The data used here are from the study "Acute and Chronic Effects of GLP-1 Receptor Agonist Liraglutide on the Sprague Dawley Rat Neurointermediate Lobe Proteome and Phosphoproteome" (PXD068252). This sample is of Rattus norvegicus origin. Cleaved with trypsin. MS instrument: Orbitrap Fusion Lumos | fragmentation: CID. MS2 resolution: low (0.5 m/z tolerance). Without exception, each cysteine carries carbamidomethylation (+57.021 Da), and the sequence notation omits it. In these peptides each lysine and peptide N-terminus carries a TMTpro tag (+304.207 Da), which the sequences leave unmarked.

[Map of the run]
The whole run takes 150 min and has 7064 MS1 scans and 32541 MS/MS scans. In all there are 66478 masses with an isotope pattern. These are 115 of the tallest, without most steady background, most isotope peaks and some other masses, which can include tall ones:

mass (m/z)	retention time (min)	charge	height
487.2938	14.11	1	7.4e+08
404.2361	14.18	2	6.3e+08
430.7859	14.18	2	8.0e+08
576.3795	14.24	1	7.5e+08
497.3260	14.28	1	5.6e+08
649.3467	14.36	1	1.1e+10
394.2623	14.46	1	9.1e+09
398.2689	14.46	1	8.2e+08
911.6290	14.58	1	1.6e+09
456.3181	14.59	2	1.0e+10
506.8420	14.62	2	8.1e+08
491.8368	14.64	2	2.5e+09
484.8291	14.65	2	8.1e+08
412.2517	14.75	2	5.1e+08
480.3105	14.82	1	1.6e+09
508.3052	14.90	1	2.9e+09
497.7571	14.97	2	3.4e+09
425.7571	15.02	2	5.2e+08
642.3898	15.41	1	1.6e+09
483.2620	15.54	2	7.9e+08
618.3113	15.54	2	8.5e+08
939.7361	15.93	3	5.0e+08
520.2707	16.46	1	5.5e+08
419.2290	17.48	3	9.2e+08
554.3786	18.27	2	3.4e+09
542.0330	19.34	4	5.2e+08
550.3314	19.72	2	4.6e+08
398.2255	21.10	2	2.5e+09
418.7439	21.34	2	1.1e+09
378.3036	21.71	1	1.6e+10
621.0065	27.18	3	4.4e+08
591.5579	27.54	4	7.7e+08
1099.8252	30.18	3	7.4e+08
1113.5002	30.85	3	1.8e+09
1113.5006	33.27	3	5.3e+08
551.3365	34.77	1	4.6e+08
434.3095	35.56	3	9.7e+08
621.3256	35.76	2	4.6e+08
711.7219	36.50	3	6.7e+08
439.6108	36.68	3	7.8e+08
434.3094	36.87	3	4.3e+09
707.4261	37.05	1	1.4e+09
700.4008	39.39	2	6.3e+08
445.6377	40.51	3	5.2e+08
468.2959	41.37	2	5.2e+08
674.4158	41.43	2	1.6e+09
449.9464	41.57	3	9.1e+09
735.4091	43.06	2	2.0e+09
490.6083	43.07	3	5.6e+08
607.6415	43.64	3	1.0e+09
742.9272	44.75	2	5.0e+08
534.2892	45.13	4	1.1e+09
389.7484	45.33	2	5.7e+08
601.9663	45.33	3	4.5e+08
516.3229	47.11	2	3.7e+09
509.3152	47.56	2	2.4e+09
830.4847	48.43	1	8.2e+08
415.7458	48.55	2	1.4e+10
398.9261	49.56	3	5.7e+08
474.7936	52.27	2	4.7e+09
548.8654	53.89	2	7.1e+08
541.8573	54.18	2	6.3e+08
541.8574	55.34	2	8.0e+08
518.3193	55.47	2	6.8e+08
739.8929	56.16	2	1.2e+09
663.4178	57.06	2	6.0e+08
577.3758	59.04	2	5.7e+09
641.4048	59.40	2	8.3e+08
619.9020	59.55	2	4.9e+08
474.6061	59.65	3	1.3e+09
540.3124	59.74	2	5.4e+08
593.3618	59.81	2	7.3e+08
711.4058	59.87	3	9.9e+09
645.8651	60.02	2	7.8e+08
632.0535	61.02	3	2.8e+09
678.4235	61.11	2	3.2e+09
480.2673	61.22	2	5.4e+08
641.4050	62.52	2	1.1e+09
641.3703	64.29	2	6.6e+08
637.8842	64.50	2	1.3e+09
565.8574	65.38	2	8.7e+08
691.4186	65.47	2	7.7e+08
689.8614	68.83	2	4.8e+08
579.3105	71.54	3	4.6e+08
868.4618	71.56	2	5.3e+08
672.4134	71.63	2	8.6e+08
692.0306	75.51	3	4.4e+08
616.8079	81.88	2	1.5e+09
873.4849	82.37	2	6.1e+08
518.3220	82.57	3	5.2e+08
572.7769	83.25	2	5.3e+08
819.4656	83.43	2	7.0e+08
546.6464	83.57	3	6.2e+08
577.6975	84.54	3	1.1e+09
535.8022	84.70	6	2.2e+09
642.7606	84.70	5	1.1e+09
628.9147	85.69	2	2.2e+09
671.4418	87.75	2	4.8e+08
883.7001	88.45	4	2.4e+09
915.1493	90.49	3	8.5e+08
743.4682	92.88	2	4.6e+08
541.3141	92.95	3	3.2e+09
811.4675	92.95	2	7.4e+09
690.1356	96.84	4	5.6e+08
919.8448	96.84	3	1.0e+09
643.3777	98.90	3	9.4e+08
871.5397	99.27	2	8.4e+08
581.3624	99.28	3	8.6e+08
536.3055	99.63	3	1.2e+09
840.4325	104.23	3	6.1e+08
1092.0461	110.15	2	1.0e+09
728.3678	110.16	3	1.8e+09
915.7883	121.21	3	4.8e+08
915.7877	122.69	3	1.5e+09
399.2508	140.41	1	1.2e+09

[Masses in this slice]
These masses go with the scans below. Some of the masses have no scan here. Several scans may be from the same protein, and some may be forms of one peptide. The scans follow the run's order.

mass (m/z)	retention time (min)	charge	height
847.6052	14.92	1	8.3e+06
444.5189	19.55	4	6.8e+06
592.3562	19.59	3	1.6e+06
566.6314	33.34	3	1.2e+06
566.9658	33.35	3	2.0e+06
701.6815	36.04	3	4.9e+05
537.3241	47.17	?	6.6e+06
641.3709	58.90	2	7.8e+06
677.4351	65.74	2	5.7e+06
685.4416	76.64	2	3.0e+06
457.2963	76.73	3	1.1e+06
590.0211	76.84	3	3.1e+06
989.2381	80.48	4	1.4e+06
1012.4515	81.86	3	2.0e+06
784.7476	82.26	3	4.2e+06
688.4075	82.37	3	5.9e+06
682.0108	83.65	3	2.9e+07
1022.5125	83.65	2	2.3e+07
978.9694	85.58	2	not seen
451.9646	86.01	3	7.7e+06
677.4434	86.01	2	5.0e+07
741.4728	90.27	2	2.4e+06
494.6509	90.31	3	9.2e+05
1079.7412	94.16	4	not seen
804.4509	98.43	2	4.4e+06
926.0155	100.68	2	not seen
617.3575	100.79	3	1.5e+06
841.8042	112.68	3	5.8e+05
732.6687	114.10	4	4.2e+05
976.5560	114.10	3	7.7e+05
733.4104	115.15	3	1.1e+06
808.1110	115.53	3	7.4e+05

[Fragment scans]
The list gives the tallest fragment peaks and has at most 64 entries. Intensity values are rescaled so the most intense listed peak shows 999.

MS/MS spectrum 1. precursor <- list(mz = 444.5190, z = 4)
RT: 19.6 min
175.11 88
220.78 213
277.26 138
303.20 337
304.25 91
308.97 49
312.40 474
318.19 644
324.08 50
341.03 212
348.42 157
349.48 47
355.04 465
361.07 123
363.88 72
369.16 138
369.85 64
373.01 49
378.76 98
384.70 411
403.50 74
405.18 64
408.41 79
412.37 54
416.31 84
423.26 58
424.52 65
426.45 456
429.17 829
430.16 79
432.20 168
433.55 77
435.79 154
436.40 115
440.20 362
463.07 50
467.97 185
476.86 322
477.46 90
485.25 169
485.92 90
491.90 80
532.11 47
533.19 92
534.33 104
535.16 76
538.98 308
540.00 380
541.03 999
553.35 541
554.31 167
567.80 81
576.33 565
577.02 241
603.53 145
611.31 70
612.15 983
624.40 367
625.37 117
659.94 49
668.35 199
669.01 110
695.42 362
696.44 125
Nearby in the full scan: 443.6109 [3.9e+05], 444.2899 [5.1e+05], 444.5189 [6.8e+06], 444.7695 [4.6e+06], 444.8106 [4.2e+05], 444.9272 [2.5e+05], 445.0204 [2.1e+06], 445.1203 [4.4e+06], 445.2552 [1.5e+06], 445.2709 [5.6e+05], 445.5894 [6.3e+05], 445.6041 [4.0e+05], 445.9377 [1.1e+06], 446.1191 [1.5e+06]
Candidates, best first:
1. KNTQAALHQR: high, 99%
Peaks accounted for:
- 541.03: b4 2+
- 612.15: b6 2+
- 576.33: b5 2+
- 553.35: y4
- 426.45: b2 2+
- 624.40: y5
- 695.42: y6
- 303.20: y2
- 476.86: b3 2+
- 220.78: y3 2+
- 668.35: b7 2+
- 554.31: y4 13C
- 348.42: y6 2+
- 277.26: y4 2+
- 696.44: y6 13C
- 625.37: y5 13C
- 175.11: y1
- 423.26: y3-NH3
- 412.37: y7 2+

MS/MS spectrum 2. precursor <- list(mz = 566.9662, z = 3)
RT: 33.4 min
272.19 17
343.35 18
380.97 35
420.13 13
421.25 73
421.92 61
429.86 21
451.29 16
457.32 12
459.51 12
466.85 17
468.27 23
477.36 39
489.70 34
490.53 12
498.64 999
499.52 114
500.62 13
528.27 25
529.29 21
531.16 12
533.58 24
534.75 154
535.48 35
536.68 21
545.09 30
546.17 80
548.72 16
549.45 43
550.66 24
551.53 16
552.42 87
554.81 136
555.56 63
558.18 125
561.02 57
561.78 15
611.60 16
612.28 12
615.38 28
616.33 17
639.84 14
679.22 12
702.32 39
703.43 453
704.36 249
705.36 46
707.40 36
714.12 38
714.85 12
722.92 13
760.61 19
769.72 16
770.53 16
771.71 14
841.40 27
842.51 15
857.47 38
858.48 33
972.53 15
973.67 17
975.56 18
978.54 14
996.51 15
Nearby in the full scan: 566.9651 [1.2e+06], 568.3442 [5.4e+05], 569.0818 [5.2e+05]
Candidates, best first:
1. ATPEPGPESGQAPR selected as M+1: high, 99%
Peaks accounted for:
- 498.64: y10 2+
- 703.43: b4
- 704.36: b4 13C
- 546.17: a3
- 421.25: y8 2+
- 477.36: b2
- 857.47: b6
- 714.12: b12 2+
- 615.38: y6
- 841.40: y8
- 528.27: y5
- 842.51: y8 13C

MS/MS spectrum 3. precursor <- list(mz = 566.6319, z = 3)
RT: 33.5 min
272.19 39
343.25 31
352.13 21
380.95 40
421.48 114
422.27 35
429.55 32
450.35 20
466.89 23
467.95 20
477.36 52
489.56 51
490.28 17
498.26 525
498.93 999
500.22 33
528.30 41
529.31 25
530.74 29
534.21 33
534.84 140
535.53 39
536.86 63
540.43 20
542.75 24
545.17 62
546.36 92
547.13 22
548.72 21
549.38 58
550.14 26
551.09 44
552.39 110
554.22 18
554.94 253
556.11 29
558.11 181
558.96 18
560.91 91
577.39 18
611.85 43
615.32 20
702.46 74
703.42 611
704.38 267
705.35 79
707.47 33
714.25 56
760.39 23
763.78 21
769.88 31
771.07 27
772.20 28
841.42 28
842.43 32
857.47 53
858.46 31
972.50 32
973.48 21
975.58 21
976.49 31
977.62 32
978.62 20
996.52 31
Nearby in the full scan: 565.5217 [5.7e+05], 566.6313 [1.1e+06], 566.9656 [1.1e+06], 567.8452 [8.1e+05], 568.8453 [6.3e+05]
Candidates, best first:
1. ATPEPGPESGQAPR: high, 98%
Peaks accounted for:
- 703.42: b4
- 498.26: y10 2+
- 704.38: b4 13C
- 421.48: y8 2+
- 546.36: a3
- 560.91: precursor-H2O 3+
- 857.47: b6
- 477.36: b2
- 528.30: y5
- 272.19: y2
- 858.46: b6 13C
- 343.25: y3
- 841.42: y8
- 615.32: y6

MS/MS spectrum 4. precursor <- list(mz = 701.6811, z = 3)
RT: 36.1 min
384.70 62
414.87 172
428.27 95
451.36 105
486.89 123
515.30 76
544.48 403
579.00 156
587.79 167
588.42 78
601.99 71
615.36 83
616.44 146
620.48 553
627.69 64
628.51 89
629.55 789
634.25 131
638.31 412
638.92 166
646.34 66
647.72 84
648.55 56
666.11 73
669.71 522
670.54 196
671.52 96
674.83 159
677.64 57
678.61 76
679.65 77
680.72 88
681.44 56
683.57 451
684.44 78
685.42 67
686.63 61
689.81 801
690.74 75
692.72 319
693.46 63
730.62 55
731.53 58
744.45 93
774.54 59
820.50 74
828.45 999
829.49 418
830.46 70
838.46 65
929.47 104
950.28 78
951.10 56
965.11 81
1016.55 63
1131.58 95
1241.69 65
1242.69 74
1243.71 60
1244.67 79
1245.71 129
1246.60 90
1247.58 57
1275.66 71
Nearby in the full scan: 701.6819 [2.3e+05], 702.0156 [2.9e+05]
Candidates, best first:
1. HGSLSADDSTPDTSPGVR: high, 99%
Peaks accounted for:
- 828.45: y8
- 629.55: b10-H2O 2+
- 829.49: y8 13C
- 638.31: b10 2+
- 544.48: b8 2+
- 414.87: y8 2+
- 587.79: b9 2+
- 579.00: b9-H2O 2+
- 616.44: y6
- 486.89: b7 2+
- 929.47: y9
- 428.27: y4
- 1131.58: y11
- 744.45: b12 2+
- 965.11: b17 2+
- 515.30: y5
- 1275.66: b10
- 838.46: b14 2+
- 1016.55: y10
- 731.53: y7
- 681.44: b4-H2O

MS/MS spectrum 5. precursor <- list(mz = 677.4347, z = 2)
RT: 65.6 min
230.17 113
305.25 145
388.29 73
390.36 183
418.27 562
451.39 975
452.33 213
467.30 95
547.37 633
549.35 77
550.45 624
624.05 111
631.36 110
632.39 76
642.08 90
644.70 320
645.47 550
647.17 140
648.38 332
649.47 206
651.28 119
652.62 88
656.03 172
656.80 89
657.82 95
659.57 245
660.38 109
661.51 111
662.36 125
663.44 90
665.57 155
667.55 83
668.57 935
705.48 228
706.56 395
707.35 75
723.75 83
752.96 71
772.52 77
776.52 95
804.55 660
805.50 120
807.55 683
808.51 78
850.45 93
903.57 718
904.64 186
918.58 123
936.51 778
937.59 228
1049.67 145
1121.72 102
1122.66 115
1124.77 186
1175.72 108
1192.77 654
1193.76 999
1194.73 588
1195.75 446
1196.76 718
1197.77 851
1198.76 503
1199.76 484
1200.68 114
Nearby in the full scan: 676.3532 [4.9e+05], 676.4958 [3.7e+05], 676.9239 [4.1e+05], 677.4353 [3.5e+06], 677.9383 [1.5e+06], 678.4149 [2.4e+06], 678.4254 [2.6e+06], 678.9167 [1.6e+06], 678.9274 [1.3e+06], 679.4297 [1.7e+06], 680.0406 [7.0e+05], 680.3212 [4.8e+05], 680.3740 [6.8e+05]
Candidates, best first:
1. LETGVVK: high, 99%
Peaks accounted for:
- 451.39: y1
- 668.57: precursor-H2O 2+
- 936.51: y6
- 903.57: b6
- 807.55: y5
- 804.55: b5
- 547.37: b2
- 550.45: y2
- 418.27: b1
- 706.56: y4
- 648.38: b3
- 705.48: b4
- 937.59: y6 13C
- 452.33: y1 13C
- 649.47: y3
- 904.64: b6 13C
- 390.36: a1
- 918.58: y6-H2O
- 805.50: b5 13C
- 776.52: a5
- 808.51: y5 13C

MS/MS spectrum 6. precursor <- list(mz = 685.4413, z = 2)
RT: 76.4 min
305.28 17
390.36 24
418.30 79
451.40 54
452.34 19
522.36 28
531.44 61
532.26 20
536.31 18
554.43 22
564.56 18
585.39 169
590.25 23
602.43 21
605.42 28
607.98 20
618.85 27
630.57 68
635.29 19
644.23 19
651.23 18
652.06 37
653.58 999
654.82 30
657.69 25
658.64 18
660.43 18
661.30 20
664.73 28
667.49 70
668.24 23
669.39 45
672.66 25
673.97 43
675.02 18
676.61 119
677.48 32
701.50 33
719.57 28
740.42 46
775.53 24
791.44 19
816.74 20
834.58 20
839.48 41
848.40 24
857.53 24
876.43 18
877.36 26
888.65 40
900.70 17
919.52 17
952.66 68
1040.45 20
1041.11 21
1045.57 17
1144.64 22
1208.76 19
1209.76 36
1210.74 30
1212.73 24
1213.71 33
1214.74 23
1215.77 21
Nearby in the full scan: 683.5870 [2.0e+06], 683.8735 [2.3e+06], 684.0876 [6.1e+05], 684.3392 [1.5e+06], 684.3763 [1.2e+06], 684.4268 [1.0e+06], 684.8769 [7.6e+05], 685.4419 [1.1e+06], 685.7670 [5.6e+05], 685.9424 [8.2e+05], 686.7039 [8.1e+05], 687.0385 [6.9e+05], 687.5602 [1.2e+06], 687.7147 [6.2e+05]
Candidates, best first:
1. IIVAM[Oxidation]AK: high, 99%
Peaks accounted for:
- 676.61: precursor-H2O 2+
- 418.30: b1
- 630.57: b3
- 952.66: y6
- 531.44: b2
- 451.40: y1
- 740.42: y4
- 669.39: y3
- 839.48: y5
- 701.50: b4
- 522.36: y2
- 848.40: b5
- 390.36: a1
- 602.43: a3
- 532.26: b2 13C
- 452.34: y1 13C
- 919.52: b6

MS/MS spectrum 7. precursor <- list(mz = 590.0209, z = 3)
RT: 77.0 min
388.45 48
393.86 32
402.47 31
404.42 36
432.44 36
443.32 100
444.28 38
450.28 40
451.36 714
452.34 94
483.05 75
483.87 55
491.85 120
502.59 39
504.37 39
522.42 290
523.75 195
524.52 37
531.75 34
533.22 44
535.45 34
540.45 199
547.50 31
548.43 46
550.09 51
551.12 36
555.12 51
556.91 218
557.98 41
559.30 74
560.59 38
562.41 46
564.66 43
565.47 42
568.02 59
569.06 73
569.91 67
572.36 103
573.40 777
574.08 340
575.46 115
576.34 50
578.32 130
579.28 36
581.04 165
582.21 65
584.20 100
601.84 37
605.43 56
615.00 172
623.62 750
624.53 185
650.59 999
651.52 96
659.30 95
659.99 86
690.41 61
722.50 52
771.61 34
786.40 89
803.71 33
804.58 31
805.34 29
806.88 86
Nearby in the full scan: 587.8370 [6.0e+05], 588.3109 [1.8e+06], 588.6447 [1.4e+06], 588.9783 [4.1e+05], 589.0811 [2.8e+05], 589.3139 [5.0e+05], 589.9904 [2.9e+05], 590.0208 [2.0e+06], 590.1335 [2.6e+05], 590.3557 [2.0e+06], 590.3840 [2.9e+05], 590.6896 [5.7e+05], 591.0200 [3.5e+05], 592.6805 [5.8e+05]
Candidates, best first:
1. VSAQLDQVTAK: high, 99%
Peaks accounted for:
- 650.59: b10-H2O 2+
- 573.40: b8 2+
- 623.62: y3
- 451.36: y1
- 522.42: y2
- 523.75: b7 2+
- 624.53: y3 13C
- 615.00: b9-H2O 2+
- 584.20: precursor-H2O 3+
- 659.30: b10 2+
- 452.34: y1 13C
- 690.41: b4
- 722.50: y4
- 562.41: b3
- 404.42: b1

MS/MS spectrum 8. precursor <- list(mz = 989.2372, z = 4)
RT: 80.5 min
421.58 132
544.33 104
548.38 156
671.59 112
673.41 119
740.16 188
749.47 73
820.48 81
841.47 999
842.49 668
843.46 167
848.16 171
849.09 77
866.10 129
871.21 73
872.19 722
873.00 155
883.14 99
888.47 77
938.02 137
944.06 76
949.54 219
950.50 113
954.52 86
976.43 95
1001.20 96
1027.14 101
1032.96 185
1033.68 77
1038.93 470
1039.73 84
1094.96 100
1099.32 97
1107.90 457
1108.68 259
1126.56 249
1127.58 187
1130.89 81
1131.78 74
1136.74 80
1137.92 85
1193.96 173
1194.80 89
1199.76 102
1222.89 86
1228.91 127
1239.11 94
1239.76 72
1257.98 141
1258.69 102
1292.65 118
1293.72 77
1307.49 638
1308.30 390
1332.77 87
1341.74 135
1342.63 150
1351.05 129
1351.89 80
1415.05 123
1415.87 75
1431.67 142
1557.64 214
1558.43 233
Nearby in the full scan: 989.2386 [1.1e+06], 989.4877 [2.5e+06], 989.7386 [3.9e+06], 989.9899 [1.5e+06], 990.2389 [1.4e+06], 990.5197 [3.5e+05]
Candidates, best first:
1. VSEEAESQQWDTSKGDQVSQN[Deamidated]GLPAEQGSPR: medium, 80%
2. anything else: very low, 20%
Peaks accounted for:
- 841.47: y8
- 1307.49: b18 2+
- 1107.90: b14 2+
- 1126.56: y11
- 949.54: b6
- 1557.64: b23 2+
- 1127.58: y11 13C
- 1193.96: b16 2+
- 1257.98: b17 2+
- 1341.74: y13
- 1351.05: b19 2+
- 1415.05: b20 2+
- 673.41: y6
- 1292.65: b9
- 950.50: b6 13C
- 671.59: y13 2+
- 544.33: y5
- 1239.11: y21 2+
- 954.52: y9
- 1130.89: y19 2+
- 820.48: b5
- 1293.72: b9 13C
- 888.47: y22 3+
- 749.47: b4
- 871.21: y17 2+

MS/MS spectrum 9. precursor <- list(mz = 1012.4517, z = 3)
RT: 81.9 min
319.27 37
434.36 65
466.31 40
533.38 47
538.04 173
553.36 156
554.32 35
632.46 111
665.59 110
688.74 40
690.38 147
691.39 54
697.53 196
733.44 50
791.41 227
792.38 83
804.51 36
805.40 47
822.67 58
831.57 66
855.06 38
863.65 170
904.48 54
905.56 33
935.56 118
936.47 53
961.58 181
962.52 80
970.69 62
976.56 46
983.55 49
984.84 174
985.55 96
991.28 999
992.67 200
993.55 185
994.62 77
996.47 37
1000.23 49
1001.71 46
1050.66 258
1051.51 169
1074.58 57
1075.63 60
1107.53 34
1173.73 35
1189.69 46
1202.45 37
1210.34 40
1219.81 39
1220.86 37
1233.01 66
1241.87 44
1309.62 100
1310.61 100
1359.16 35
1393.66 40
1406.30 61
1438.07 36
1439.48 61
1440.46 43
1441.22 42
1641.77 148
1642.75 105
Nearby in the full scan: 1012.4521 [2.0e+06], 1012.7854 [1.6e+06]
Candidates, best first:
1. EVVTSDDGSDCGDGM[Oxidation]DLGLTHSFSGR selected as M+1: high, 99%
Peaks accounted for:
- 1050.66: y20 2+ or b7
- 791.41: y7
- 697.53: y13 2+
- 961.58: y9
- 538.04: y10 2+
- 863.65: y16 2+
- 553.36: y5
- 1641.77: b13
- 690.38: y6
- 935.56: b6
- 632.46: b3
- 1642.75: b13 13C
- 1309.62: b10
- 1310.61: b10 13C
- 792.38: y7 13C
- 962.52: y9 13C
- 434.36: b1
- 1074.58: y10
- 904.48: y8
- 691.39: y6 13C
- 936.47: b6 13C
- 733.44: b4
- 533.38: b2
- 1189.69: y11
- 466.31: y4
- 319.27: y3
- 554.32: y5 13C
- 1107.53: b8
- 905.56: y8 13C

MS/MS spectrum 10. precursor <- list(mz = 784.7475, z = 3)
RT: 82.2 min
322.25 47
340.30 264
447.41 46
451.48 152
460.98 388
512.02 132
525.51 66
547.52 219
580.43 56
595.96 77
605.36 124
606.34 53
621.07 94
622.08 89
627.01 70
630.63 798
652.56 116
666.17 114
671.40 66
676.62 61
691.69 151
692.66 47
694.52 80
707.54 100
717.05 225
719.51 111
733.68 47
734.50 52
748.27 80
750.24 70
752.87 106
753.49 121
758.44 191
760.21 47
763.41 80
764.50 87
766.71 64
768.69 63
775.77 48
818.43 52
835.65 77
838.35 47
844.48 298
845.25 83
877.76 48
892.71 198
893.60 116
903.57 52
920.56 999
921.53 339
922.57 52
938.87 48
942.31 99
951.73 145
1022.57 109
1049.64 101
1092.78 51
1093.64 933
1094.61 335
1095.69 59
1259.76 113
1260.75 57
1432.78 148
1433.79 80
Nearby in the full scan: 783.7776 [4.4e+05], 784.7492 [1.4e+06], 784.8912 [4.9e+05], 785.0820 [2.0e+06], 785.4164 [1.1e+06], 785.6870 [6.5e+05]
Candidates, best first:
1. VTMAGEEAPLEPENEK: high, 99%
Peaks accounted for:
- 920.56: y5
- 1093.64: b8
- 630.63: y8 2+
- 460.98: y5 2+
- 921.53: y5 13C
- 1094.61: b8 13C
- 717.05: b11 2+
- 547.52: b8 2+
- 451.48: y1
- 1432.78: b11
- 951.73: b15 2+
- 512.02: b7 2+
- 652.56: b10 2+
- 666.17: y9 2+
- 1259.76: y8
- 1022.57: b7
- 1049.64: y6
- 707.54: b4
- 764.50: b5
- 1433.79: b11 13C
- 694.52: y3
- 595.96: b9 2+
- 525.51: y6 2+
- 1260.75: y8 13C
- 580.43: y2
- 903.57: y5-NH3

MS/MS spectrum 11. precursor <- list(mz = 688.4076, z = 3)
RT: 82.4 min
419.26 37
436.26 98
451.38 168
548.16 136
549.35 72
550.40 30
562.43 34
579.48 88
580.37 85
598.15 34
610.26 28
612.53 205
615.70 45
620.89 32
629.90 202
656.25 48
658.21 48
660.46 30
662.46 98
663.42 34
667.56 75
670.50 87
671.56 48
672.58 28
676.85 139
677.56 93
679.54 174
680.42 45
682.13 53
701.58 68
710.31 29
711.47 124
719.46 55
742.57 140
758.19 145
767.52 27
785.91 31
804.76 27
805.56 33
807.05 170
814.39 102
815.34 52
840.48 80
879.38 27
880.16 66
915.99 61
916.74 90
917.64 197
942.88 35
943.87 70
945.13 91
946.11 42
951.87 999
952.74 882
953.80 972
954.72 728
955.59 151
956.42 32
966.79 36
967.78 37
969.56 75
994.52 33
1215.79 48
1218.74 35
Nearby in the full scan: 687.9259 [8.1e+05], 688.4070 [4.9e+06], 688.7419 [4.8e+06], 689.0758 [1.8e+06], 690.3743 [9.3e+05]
Candidates, best first:
1. MILKEEMEK: high, 99%
Peaks accounted for:
- 612.53: b5 2+
- 807.05: b8 2+
- 451.38: y1
- 758.19: y7 2+
- 742.57: b7 2+
- 676.85: b6 2+
- 548.16: b4 2+
- 711.47: y3
- 814.39: y8 2+
- 662.46: b3
- 436.26: b1
- 580.37: y2
- 840.48: y4
- 969.56: y5
- 701.58: y6 2+
- 562.43: y2-H2O
- 663.42: b3 13C

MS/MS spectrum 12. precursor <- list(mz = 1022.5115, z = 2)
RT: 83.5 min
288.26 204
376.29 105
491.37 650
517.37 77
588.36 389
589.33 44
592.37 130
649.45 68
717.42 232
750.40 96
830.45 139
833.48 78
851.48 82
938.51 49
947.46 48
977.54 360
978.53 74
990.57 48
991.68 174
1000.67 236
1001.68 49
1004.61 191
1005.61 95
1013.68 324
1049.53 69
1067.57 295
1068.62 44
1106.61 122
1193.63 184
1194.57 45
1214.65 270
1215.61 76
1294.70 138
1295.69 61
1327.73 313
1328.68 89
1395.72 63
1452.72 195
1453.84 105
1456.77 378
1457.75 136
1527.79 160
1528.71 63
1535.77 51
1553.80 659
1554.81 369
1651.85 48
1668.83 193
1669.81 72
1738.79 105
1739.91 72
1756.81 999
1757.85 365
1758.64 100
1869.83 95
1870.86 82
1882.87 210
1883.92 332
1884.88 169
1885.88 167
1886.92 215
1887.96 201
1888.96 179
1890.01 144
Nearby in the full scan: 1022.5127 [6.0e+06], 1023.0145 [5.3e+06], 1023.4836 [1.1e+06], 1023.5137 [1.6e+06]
Candidates, best first:
1. ADTGTTSEFIEAGGDIR: high, 99%
Peaks accounted for:
- 1756.81: b15
- 1553.80: y15
- 491.37: b2
- 588.36: y6
- 1456.77: b11
- 1554.81: y15 13C
- 1757.85: b15 13C
- 977.54: y9
- 1013.68: precursor-H2O 2+
- 1327.73: b10
- 1067.57: b8
- 1214.65: b9
- 717.42: y7
- 288.26: y2
- 1452.72: y14
- 1668.83: y16
- 1193.63: y11
- 1527.79: b12
- 830.45: y8
- 1294.70: y12
- 1457.75: b11 13C
- 592.37: b3
- 1106.61: y10
- 1738.79: b15-H2O
- 1453.84: y14 13C
- 376.29: b1
- 750.40: b5
- 1869.83: b16
- 1328.68: b10 13C
- 851.48: b6
- 1870.86: b16 13C
- 833.48: b6-H2O
- 517.37: y5
- 1215.61: b9 13C
- 978.53: y9 13C
- 1669.81: y16 13C
- 1739.91: b15-H2O 13C
- 1049.53: b8-H2O
- 649.45: b4
- 1395.72: y13
- 1528.71: b12 13C
- 1295.69: y12 13C
- 1535.77: y15-H2O
- 938.51: b7
- 1651.85: y16-NH3
- 1194.57: y11 13C
- 1068.62: b8 13C
- 589.33: y6 13C

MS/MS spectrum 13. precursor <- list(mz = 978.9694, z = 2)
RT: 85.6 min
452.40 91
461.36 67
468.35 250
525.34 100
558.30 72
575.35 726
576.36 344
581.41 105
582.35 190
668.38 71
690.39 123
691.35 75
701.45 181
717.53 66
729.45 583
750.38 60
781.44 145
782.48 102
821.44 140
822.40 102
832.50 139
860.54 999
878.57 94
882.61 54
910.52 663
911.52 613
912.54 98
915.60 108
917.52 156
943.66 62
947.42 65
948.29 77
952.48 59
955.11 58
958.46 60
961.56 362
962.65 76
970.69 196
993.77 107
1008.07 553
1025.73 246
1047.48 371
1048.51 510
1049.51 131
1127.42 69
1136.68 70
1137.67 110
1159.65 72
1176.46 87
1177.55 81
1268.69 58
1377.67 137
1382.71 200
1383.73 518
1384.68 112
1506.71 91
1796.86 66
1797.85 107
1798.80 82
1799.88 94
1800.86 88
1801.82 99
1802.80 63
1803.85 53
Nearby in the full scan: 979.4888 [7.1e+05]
Candidates, best first:
1. FESLEPEMN[Deamidated]NQASR: high, 98%
Peaks accounted for:
- 575.35: y5
- 910.52: b5
- 1047.48: y9
- 576.36: y5 13C
- 1382.71: b9
- 781.44: b4
- 821.44: y7
- 690.39: y6
- 581.41: b2
- 452.40: b1
- 1176.46: y10
- 1177.55: y10 13C
- 558.30: y5-NH3
- 1159.65: y10-NH3
- 668.38: b3
- 1136.68: b7
- 461.36: y4
- 882.61: a5

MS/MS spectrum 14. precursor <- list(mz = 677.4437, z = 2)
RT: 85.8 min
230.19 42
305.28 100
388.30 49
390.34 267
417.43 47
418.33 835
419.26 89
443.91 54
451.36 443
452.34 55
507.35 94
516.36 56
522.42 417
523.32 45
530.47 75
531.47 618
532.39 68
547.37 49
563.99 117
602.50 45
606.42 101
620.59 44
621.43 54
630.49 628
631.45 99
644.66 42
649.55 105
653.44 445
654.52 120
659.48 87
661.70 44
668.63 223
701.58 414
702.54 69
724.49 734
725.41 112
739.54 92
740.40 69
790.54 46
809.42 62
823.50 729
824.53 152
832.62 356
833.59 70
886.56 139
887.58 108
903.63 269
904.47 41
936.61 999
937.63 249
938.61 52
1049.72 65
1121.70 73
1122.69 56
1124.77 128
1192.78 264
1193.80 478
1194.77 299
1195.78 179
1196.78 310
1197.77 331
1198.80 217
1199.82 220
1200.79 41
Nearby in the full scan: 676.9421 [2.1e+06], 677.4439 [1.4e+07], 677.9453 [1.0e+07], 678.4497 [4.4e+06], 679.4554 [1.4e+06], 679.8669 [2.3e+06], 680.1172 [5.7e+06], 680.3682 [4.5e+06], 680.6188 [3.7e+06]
Against scan 6, this peptide measures about 16.00 Da lighter. The peaks in common include scan 6's b1, b2, b3, b4, y1 and y2. Moved by the same mass: that scan's b5 to 832.62, b6 to 903.63, y3 to 653.44, y4 to 724.49, y5 to 823.50.
Candidates, best first:
1. IIVAMAK: high, 99%
Peaks accounted for:
- 936.61: y6
- 418.33: b1
- 724.49: y4
- 823.50: y5
- 630.49: b3
- 531.47: b2
- 653.44: y3
- 451.36: y1
- 522.42: y2
- 701.58: b4
- 832.62: b5
- 903.63: b6
- 390.34: a1
- 937.63: y6 13C
- 668.63: precursor-H2O 2+
- 824.53: y5 13C
- 654.52: y3 13C
- 725.41: y4 13C
- 631.45: b3 13C
- 419.26: b1 13C
- 833.59: b5 13C
- 702.54: b4 13C
- 532.39: b2 13C
- 452.34: y1 13C
- 602.50: a3
- 523.32: y2 13C
- 904.47: b6 13C

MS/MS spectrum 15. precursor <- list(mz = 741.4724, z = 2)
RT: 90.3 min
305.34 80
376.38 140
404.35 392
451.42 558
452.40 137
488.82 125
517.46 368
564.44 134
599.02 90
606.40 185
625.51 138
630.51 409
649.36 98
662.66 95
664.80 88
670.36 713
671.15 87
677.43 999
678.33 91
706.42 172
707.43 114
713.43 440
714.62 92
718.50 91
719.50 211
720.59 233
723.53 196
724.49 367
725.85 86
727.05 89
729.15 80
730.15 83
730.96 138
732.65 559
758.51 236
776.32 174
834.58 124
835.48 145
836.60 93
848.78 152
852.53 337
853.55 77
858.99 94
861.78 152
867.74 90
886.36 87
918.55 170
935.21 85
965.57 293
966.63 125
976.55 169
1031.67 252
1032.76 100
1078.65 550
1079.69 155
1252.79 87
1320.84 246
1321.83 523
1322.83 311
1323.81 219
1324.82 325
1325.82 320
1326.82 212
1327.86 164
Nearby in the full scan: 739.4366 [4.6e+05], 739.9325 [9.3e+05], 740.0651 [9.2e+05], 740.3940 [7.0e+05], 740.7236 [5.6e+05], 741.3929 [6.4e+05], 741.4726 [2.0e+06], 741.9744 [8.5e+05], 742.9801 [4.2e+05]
Candidates, best first:
1. VLLQCLK: high, 99%
Peaks accounted for:
- 732.65: precursor-H2O 2+
- 451.42: y1
- 1078.65: y6
- 630.51: b3
- 404.35: b1
- 517.46: b2
- 724.49: y3
- 852.53: y4
- 965.57: y5
- 1031.67: b6
- 758.51: b4
- 706.42: y3-H2O
- 918.55: b5
- 1079.69: y6 13C
- 835.48: y4-NH3
- 376.38: a1
- 452.40: y1 13C
- 564.44: y2
- 966.63: y5 13C
- 834.58: y4-H2O
- 1032.76: b6 13C
- 836.60: y4-NH3 13C
- 853.55: y4 13C

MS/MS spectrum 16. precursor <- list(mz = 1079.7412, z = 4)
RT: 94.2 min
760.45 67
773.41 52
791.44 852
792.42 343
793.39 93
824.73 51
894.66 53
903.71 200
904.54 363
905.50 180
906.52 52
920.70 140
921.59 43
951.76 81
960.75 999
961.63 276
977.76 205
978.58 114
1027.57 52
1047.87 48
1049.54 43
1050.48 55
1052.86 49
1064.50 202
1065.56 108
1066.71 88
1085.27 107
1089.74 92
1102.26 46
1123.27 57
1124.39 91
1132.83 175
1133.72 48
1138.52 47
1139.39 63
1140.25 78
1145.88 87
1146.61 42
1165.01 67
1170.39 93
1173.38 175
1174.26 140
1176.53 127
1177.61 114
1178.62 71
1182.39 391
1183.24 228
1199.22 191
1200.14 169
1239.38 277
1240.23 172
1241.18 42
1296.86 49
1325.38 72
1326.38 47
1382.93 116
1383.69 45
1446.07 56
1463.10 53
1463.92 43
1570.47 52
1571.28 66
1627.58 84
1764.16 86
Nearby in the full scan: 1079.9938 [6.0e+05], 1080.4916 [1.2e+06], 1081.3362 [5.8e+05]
Candidates, best first:
1. VYDESIQLEHEGTNPCSVNN[Deamidated]GDCSQLCLPTSETTR: very low, 35%
2. VYDESIQLEHEGTN[Deamidated]PCSVNNGDCSQLCLPTSETTR: very low, 5%
3. VYDESIQLEHEGTNPCSVN[Deamidated]NGDCSQLCLPTSETTR: very low, 5%
4. VYDESIQ[Deamidated]LEHEGTNPCSVNNGDCSQLCLPTSETTR: very low, 5%
5. anything else: low, 50%
Too few site-determining ions to place the modification firmly.
Fragments explained for the leading candidate:
- 960.75: b14 2+
- 791.44: y7
- 1182.39: b18 2+
- 904.54: y8
- 792.42: y7 13C
- 1239.38: b19 2+
- 977.76: y17 2+
- 1064.50: y9
- 903.71: b13 2+
- 1199.22: y21 2+
- 905.50: y8 13C
- 1132.83: b17 2+
- 920.70: y16 2+
- 1382.93: b22 2+
- 1065.56: y9 13C
- 1325.38: b21 2+
- 1570.47: b25 2+
- 773.41: y7-H2O
- 824.73: b11 2+
- 1296.86: b20 2+

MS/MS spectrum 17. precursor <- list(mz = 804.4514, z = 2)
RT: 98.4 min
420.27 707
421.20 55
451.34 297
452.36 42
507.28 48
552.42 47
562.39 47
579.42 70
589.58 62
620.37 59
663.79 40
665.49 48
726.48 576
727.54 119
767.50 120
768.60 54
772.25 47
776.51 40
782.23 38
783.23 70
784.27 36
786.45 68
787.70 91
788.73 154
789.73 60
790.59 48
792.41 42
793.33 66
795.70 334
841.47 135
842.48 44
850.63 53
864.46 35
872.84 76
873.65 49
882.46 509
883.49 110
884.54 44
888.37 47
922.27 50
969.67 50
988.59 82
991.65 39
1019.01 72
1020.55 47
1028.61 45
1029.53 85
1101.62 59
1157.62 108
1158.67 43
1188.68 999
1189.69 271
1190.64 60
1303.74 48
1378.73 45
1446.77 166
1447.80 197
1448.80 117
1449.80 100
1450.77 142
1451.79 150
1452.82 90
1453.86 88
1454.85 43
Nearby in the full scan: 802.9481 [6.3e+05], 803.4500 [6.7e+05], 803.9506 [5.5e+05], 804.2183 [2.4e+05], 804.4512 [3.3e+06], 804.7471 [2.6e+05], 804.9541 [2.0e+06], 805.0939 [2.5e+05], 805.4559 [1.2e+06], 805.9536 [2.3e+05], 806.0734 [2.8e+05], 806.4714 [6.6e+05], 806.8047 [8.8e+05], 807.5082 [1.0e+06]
Candidates, best first:
1. N[Deamidated]SLFDFQK: high, 99%
Peaks accounted for:
- 1188.68: y7
- 420.27: b1
- 726.48: y3
- 882.46: b5
- 795.70: precursor-H2O 2+
- 451.34: y1
- 1189.69: y7 13C
- 841.47: y4
- 767.50: b4
- 727.54: y3 13C
- 883.49: b5 13C
- 1157.62: b7
- 1029.53: b6
- 988.59: y5
- 579.42: y2
- 1101.62: y6
- 620.37: b3
- 421.20: b1 13C
- 768.60: b4 13C
- 507.28: b2
- 562.39: y2-NH3
- 842.48: y4 13C
- 1158.67: b7 13C
- 452.36: y1 13C
- 864.46: b5-H2O

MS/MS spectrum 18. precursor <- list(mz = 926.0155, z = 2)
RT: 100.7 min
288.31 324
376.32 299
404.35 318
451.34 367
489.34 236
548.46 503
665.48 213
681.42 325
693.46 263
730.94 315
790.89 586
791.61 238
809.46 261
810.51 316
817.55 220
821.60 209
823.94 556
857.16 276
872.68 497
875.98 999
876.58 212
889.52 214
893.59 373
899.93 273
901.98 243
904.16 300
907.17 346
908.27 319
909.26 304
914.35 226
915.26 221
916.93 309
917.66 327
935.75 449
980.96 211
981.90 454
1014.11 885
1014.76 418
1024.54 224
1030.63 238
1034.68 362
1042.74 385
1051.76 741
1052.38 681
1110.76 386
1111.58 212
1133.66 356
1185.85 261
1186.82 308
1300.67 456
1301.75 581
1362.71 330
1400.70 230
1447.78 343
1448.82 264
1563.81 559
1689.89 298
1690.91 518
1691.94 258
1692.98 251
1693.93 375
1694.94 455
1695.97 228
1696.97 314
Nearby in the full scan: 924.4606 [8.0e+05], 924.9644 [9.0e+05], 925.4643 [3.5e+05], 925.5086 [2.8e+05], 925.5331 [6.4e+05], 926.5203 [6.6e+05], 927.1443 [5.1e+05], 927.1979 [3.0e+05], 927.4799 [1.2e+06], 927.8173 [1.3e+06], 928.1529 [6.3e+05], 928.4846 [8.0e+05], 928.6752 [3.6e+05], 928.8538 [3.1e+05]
Candidates, best first:
1. ALGFQNVVTVDDLR: high, 99%
Peaks accounted for:
- 1563.81: b12
- 935.75: b6
- 1034.68: b7
- 1133.66: b8
- 1362.71: y12
- 288.31: y2
- 916.93: precursor-H2O 2+
- 376.32: b1
- 693.46: b4
- 1030.63: y9
- 489.34: b2
- 817.55: y7
- 665.48: a4
- 821.60: b5

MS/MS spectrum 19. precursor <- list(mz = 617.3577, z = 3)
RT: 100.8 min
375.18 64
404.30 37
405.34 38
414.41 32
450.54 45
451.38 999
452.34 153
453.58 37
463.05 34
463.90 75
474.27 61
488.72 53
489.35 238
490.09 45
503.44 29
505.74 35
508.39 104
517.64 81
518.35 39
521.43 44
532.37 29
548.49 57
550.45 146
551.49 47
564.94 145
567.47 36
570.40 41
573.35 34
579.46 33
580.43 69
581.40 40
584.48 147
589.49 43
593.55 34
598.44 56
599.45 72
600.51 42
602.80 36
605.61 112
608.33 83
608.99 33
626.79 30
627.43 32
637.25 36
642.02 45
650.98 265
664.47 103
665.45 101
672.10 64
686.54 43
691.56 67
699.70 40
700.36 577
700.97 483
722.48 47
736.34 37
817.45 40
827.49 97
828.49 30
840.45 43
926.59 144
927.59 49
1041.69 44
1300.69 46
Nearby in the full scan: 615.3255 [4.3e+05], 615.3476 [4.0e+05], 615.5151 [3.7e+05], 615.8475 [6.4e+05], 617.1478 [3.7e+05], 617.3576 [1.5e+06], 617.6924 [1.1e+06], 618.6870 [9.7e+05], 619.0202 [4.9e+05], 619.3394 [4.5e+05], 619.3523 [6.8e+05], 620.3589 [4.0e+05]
Candidates, best first:
1. VLFYVDSGDVK: high, 99%
Peaks accounted for:
- 451.38: y1
- 700.36: b10 2+
- 650.98: b9 2+
- 489.35: a2
- 452.34: y1 13C
- 584.48: b8-H2O 2+
- 550.45: y2
- 564.94: b7 2+
- 926.59: b5
- 664.47: b3
- 665.45: y3
- 827.49: b4
- 463.90: b5 2+
- 927.59: b5 13C
- 722.48: y4
- 551.49: y2 13C
- 1300.69: b9
- 1041.69: b6
- 521.43: b6 2+
- 405.34: y5 2+
- 404.30: b1
- 828.49: b4 13C
- 532.37: y2-H2O

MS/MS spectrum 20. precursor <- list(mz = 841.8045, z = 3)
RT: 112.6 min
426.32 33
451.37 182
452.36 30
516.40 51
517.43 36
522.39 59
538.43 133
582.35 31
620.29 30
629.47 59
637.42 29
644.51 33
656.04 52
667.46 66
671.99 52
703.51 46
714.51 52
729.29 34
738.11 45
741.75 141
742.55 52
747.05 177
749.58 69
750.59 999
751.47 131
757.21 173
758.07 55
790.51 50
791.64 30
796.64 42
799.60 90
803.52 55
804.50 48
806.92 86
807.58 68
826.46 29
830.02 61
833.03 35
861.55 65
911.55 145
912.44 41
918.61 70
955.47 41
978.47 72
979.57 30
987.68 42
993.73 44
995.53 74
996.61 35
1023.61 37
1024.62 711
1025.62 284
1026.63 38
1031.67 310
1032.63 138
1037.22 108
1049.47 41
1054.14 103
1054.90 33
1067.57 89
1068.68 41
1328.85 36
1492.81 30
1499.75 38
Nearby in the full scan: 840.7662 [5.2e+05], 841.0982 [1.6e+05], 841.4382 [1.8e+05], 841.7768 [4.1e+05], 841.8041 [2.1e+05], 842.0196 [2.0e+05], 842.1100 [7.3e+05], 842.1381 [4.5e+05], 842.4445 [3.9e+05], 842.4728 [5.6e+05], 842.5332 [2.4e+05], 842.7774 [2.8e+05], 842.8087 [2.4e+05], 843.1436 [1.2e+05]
Candidates, best first:
1. LVWSQLPSLQGVDEESK: high, 99%
Peaks accounted for:
- 1031.67: b6
- 451.37: y1
- 747.05: y11 2+
- 757.21: b11 2+
- 911.55: y5
- 1032.63: b6 13C
- 538.43: y2
- 1037.22: b16 2+
- 1067.57: y7
- 806.92: b12 2+
- 918.61: b5
- 667.46: y3
- 803.52: y12 2+
- 790.51: b4
- 703.51: b3
- 796.64: y4
- 912.44: y5 13C
- 1068.68: y7 13C
- 1328.85: b9
- 452.36: y1 13C
- 791.64: b4 13C
- 1492.81: y11

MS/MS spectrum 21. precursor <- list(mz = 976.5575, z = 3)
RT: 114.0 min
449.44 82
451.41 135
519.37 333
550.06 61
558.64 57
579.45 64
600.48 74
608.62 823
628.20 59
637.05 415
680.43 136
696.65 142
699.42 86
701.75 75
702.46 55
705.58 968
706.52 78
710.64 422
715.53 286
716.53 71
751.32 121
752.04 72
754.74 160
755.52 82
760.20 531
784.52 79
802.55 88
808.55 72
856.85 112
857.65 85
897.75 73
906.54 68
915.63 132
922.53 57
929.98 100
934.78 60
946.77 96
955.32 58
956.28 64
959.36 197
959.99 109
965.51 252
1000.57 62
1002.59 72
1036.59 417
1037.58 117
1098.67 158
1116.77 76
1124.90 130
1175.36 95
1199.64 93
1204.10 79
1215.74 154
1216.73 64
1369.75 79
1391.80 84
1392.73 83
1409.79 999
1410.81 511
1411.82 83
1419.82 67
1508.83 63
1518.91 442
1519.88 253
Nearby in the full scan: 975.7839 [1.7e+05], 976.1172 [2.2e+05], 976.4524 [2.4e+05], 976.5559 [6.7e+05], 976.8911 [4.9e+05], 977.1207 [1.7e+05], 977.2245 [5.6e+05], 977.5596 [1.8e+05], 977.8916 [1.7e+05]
Candidates, best first:
1. TIPVSLSNVGFVPLYGGNQTQK: high, 99%
Peaks accounted for:
- 1409.79: y10
- 705.58: y10 2+
- 608.62: b9 2+
- 760.20: b12 2+
- 1410.81: y10 13C
- 1518.91: b12
- 710.64: b11 2+
- 1036.59: y7
- 637.05: b10 2+
- 519.37: b2
- 715.53: b4
- 1519.88: b12 13C
- 1215.74: b9
- 680.43: y3
- 451.41: y1
- 915.63: b6
- 1124.90: b19 2+
- 1037.58: y7 13C
- 856.85: y13 2+
- 946.77: b15 2+
- 1175.36: b20 2+
- 1199.64: y8
- 802.55: b5
- 1391.80: y10-H2O
- 784.52: b5-H2O
- 1116.77: b8
- 600.48: y8 2+
- 1002.59: b7
- 808.55: y4
- 716.53: b4 13C
- 906.54: y14 2+
- 1419.82: b11
- 579.45: y2
- 1216.73: b9 13C
- 1508.83: y11
- 922.53: y5

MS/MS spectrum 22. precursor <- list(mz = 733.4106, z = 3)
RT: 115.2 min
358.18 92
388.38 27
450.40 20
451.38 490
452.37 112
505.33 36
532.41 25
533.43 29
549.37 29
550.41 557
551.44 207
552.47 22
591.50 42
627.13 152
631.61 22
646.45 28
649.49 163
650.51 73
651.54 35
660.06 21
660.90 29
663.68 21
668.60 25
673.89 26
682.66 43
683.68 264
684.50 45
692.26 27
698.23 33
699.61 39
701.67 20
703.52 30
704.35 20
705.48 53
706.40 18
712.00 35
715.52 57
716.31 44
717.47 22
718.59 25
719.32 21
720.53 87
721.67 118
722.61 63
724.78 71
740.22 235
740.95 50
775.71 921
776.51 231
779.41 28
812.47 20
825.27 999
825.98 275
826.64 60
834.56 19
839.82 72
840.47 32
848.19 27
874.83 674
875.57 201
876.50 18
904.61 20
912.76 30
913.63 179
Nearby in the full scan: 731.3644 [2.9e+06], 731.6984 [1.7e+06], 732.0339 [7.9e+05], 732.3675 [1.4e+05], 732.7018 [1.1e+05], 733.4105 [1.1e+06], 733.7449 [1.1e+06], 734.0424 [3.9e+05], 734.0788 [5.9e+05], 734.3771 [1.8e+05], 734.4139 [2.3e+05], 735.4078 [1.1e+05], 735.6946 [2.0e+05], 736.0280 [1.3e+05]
Candidates, best first:
1. CQWSEADALLAVVK: fairly high, 90%
Peaks accounted for:
- 825.27: b12 2+
- 775.71: b11 2+
- 874.83: b13 2+
- 550.41: y2
- 451.38: y1
- 683.68: b9 2+
- 740.22: b10 2+
- 551.44: y2 13C
- 649.49: y3
- 627.13: b8 2+
- 452.37: y1 13C
- 720.53: y4
- 650.51: y3 13C
- 779.41: b3

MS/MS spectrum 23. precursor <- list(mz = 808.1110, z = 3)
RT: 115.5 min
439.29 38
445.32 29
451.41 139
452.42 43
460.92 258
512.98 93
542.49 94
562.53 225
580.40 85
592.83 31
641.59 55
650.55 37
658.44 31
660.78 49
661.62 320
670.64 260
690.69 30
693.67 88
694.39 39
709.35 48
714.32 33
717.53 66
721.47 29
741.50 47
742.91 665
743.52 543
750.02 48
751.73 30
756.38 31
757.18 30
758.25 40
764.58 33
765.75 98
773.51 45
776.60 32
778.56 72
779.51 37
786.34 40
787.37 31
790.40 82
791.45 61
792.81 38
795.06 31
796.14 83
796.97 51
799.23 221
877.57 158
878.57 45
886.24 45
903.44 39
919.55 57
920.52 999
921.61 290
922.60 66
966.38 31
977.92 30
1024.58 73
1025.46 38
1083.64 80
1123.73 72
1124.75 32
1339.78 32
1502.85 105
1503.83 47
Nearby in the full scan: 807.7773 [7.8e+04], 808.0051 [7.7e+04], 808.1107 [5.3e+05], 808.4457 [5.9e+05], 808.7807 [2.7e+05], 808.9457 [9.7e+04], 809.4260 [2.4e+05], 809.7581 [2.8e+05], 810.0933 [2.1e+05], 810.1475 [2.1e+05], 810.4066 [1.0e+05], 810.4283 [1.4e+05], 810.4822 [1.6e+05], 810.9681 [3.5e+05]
Candidates, best first:
1. FVGLGVFVDTYPNEEK: high, 99%
Peaks accounted for:
- 920.52: y5
- 742.91: b11-H2O 2+
- 661.62: b10-H2O 2+
- 921.61: y5 13C
- 670.64: b10 2+
- 460.92: y5 2+
- 562.53: b8 2+
- 877.57: b6
- 451.41: y1
- 1502.85: b11
- 542.49: y6 2+
- 512.98: b7 2+
- 580.40: y2
- 1083.64: y6
- 1024.58: b7
- 1123.73: b8
- 778.56: b5
- 709.35: y3
- 1503.83: b11 13C
- 773.51: y10 2+
- 878.57: b6 13C
- 1025.46: b7 13C
- 650.55: y8 2+
- 779.51: b5 13C
- 1339.78: b10
- 1124.75: b8 13C
- 592.83: y7 2+
- 721.47: b4

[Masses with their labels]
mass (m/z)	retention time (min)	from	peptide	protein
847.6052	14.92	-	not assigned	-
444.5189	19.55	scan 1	KNTQAALHQR	Eea1
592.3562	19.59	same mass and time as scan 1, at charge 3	KNTQAALHQR	Eea1
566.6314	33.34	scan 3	ATPEPGPESGQAPR	C2cd4c
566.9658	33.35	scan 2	ATPEPGPESGQAPR selected as M+1	C2cd4c
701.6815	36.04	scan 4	HGSLSADDSTPDTSPGVR	C2cd4c
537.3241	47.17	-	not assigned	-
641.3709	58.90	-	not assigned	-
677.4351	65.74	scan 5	LETGVVK	Dcx
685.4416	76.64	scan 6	IIVAM[Oxidation]AK	Echs1
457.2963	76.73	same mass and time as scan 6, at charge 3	IIVAM[Oxidation]AK	Echs1
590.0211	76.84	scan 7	VSAQLDQVTAK	Eea1
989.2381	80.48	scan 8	VSEEAESQQWDTSKGDQVSQN[Deamidated]GLPAEQGSPR (uncertain)	Sptbn1, if the peptide is right
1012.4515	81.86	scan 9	EVVTSDDGSDCGDGM[Oxidation]DLGLTHSFSGR selected as M+1	Fga
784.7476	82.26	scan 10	VTMAGEEAPLEPENEK	Safb2
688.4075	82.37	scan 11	MILKEEMEK	Dmtn
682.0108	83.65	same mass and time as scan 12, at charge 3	ADTGTTSEFIEAGGDIR	Fga
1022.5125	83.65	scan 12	ADTGTTSEFIEAGGDIR	Fga
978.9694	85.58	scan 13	FESLEPEMN[Deamidated]NQASR	Sptbn1
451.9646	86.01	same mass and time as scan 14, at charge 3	IIVAMAK	Echs1
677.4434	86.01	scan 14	IIVAMAK	Echs1
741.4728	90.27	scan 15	VLLQCLK	Tsc2
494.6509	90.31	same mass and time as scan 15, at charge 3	VLLQCLK	Tsc2
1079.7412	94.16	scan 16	VYDESIQLEHEGTNPCSVNN[Deamidated]GDCSQLCLPTSETTR (only a guess)	Lrp1, if the peptide is right
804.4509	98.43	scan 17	N[Deamidated]SLFDFQK	Fga
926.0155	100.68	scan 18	ALGFQNVVTVDDLR	Hdhd5
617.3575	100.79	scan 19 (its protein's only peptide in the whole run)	VLFYVDSGDVK	Complement component C7 (A0ABK0M8W6) (rests on one peptide)
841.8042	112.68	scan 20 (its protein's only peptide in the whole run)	LVWSQLPSLQGVDEESK	Prl (rests on one peptide)
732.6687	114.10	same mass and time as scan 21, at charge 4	TIPVSLSNVGFVPLYGGNQTQK	Fam169a
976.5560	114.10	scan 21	TIPVSLSNVGFVPLYGGNQTQK	Fam169a
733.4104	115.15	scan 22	CQWSEADALLAVVK	Safb2
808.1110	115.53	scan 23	FVGLGVFVDTYPNEEK	Lman2l

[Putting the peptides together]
- Scans 1 and 7: 2 peptides of Early endosome antigen 1 (Eea1, A0A8I6AIN6). These scans cover residues 480-489 and 833-843 of its 1558 residues.
- Scans 2, 3 and 4: 2 peptides of C2 calcium-dependent domain containing 4C (C2cd4c, A0ABK0LDH7). These scans cover residues 260-277 and 284-297 of its 422 residues.
- Scans 9, 12 and 17: 3 peptides of Fibrinogen alpha chain (Fga, P06399). These scans cover residues 20-36, 91-98 and 424-449 of its 782 residues.
- Scans 10 and 22: 2 peptides of Scaffold attachment factor B2 (Safb2, A0A8I6AJV7). These scans cover residues 195-210 and 298-311 of its 992 residues.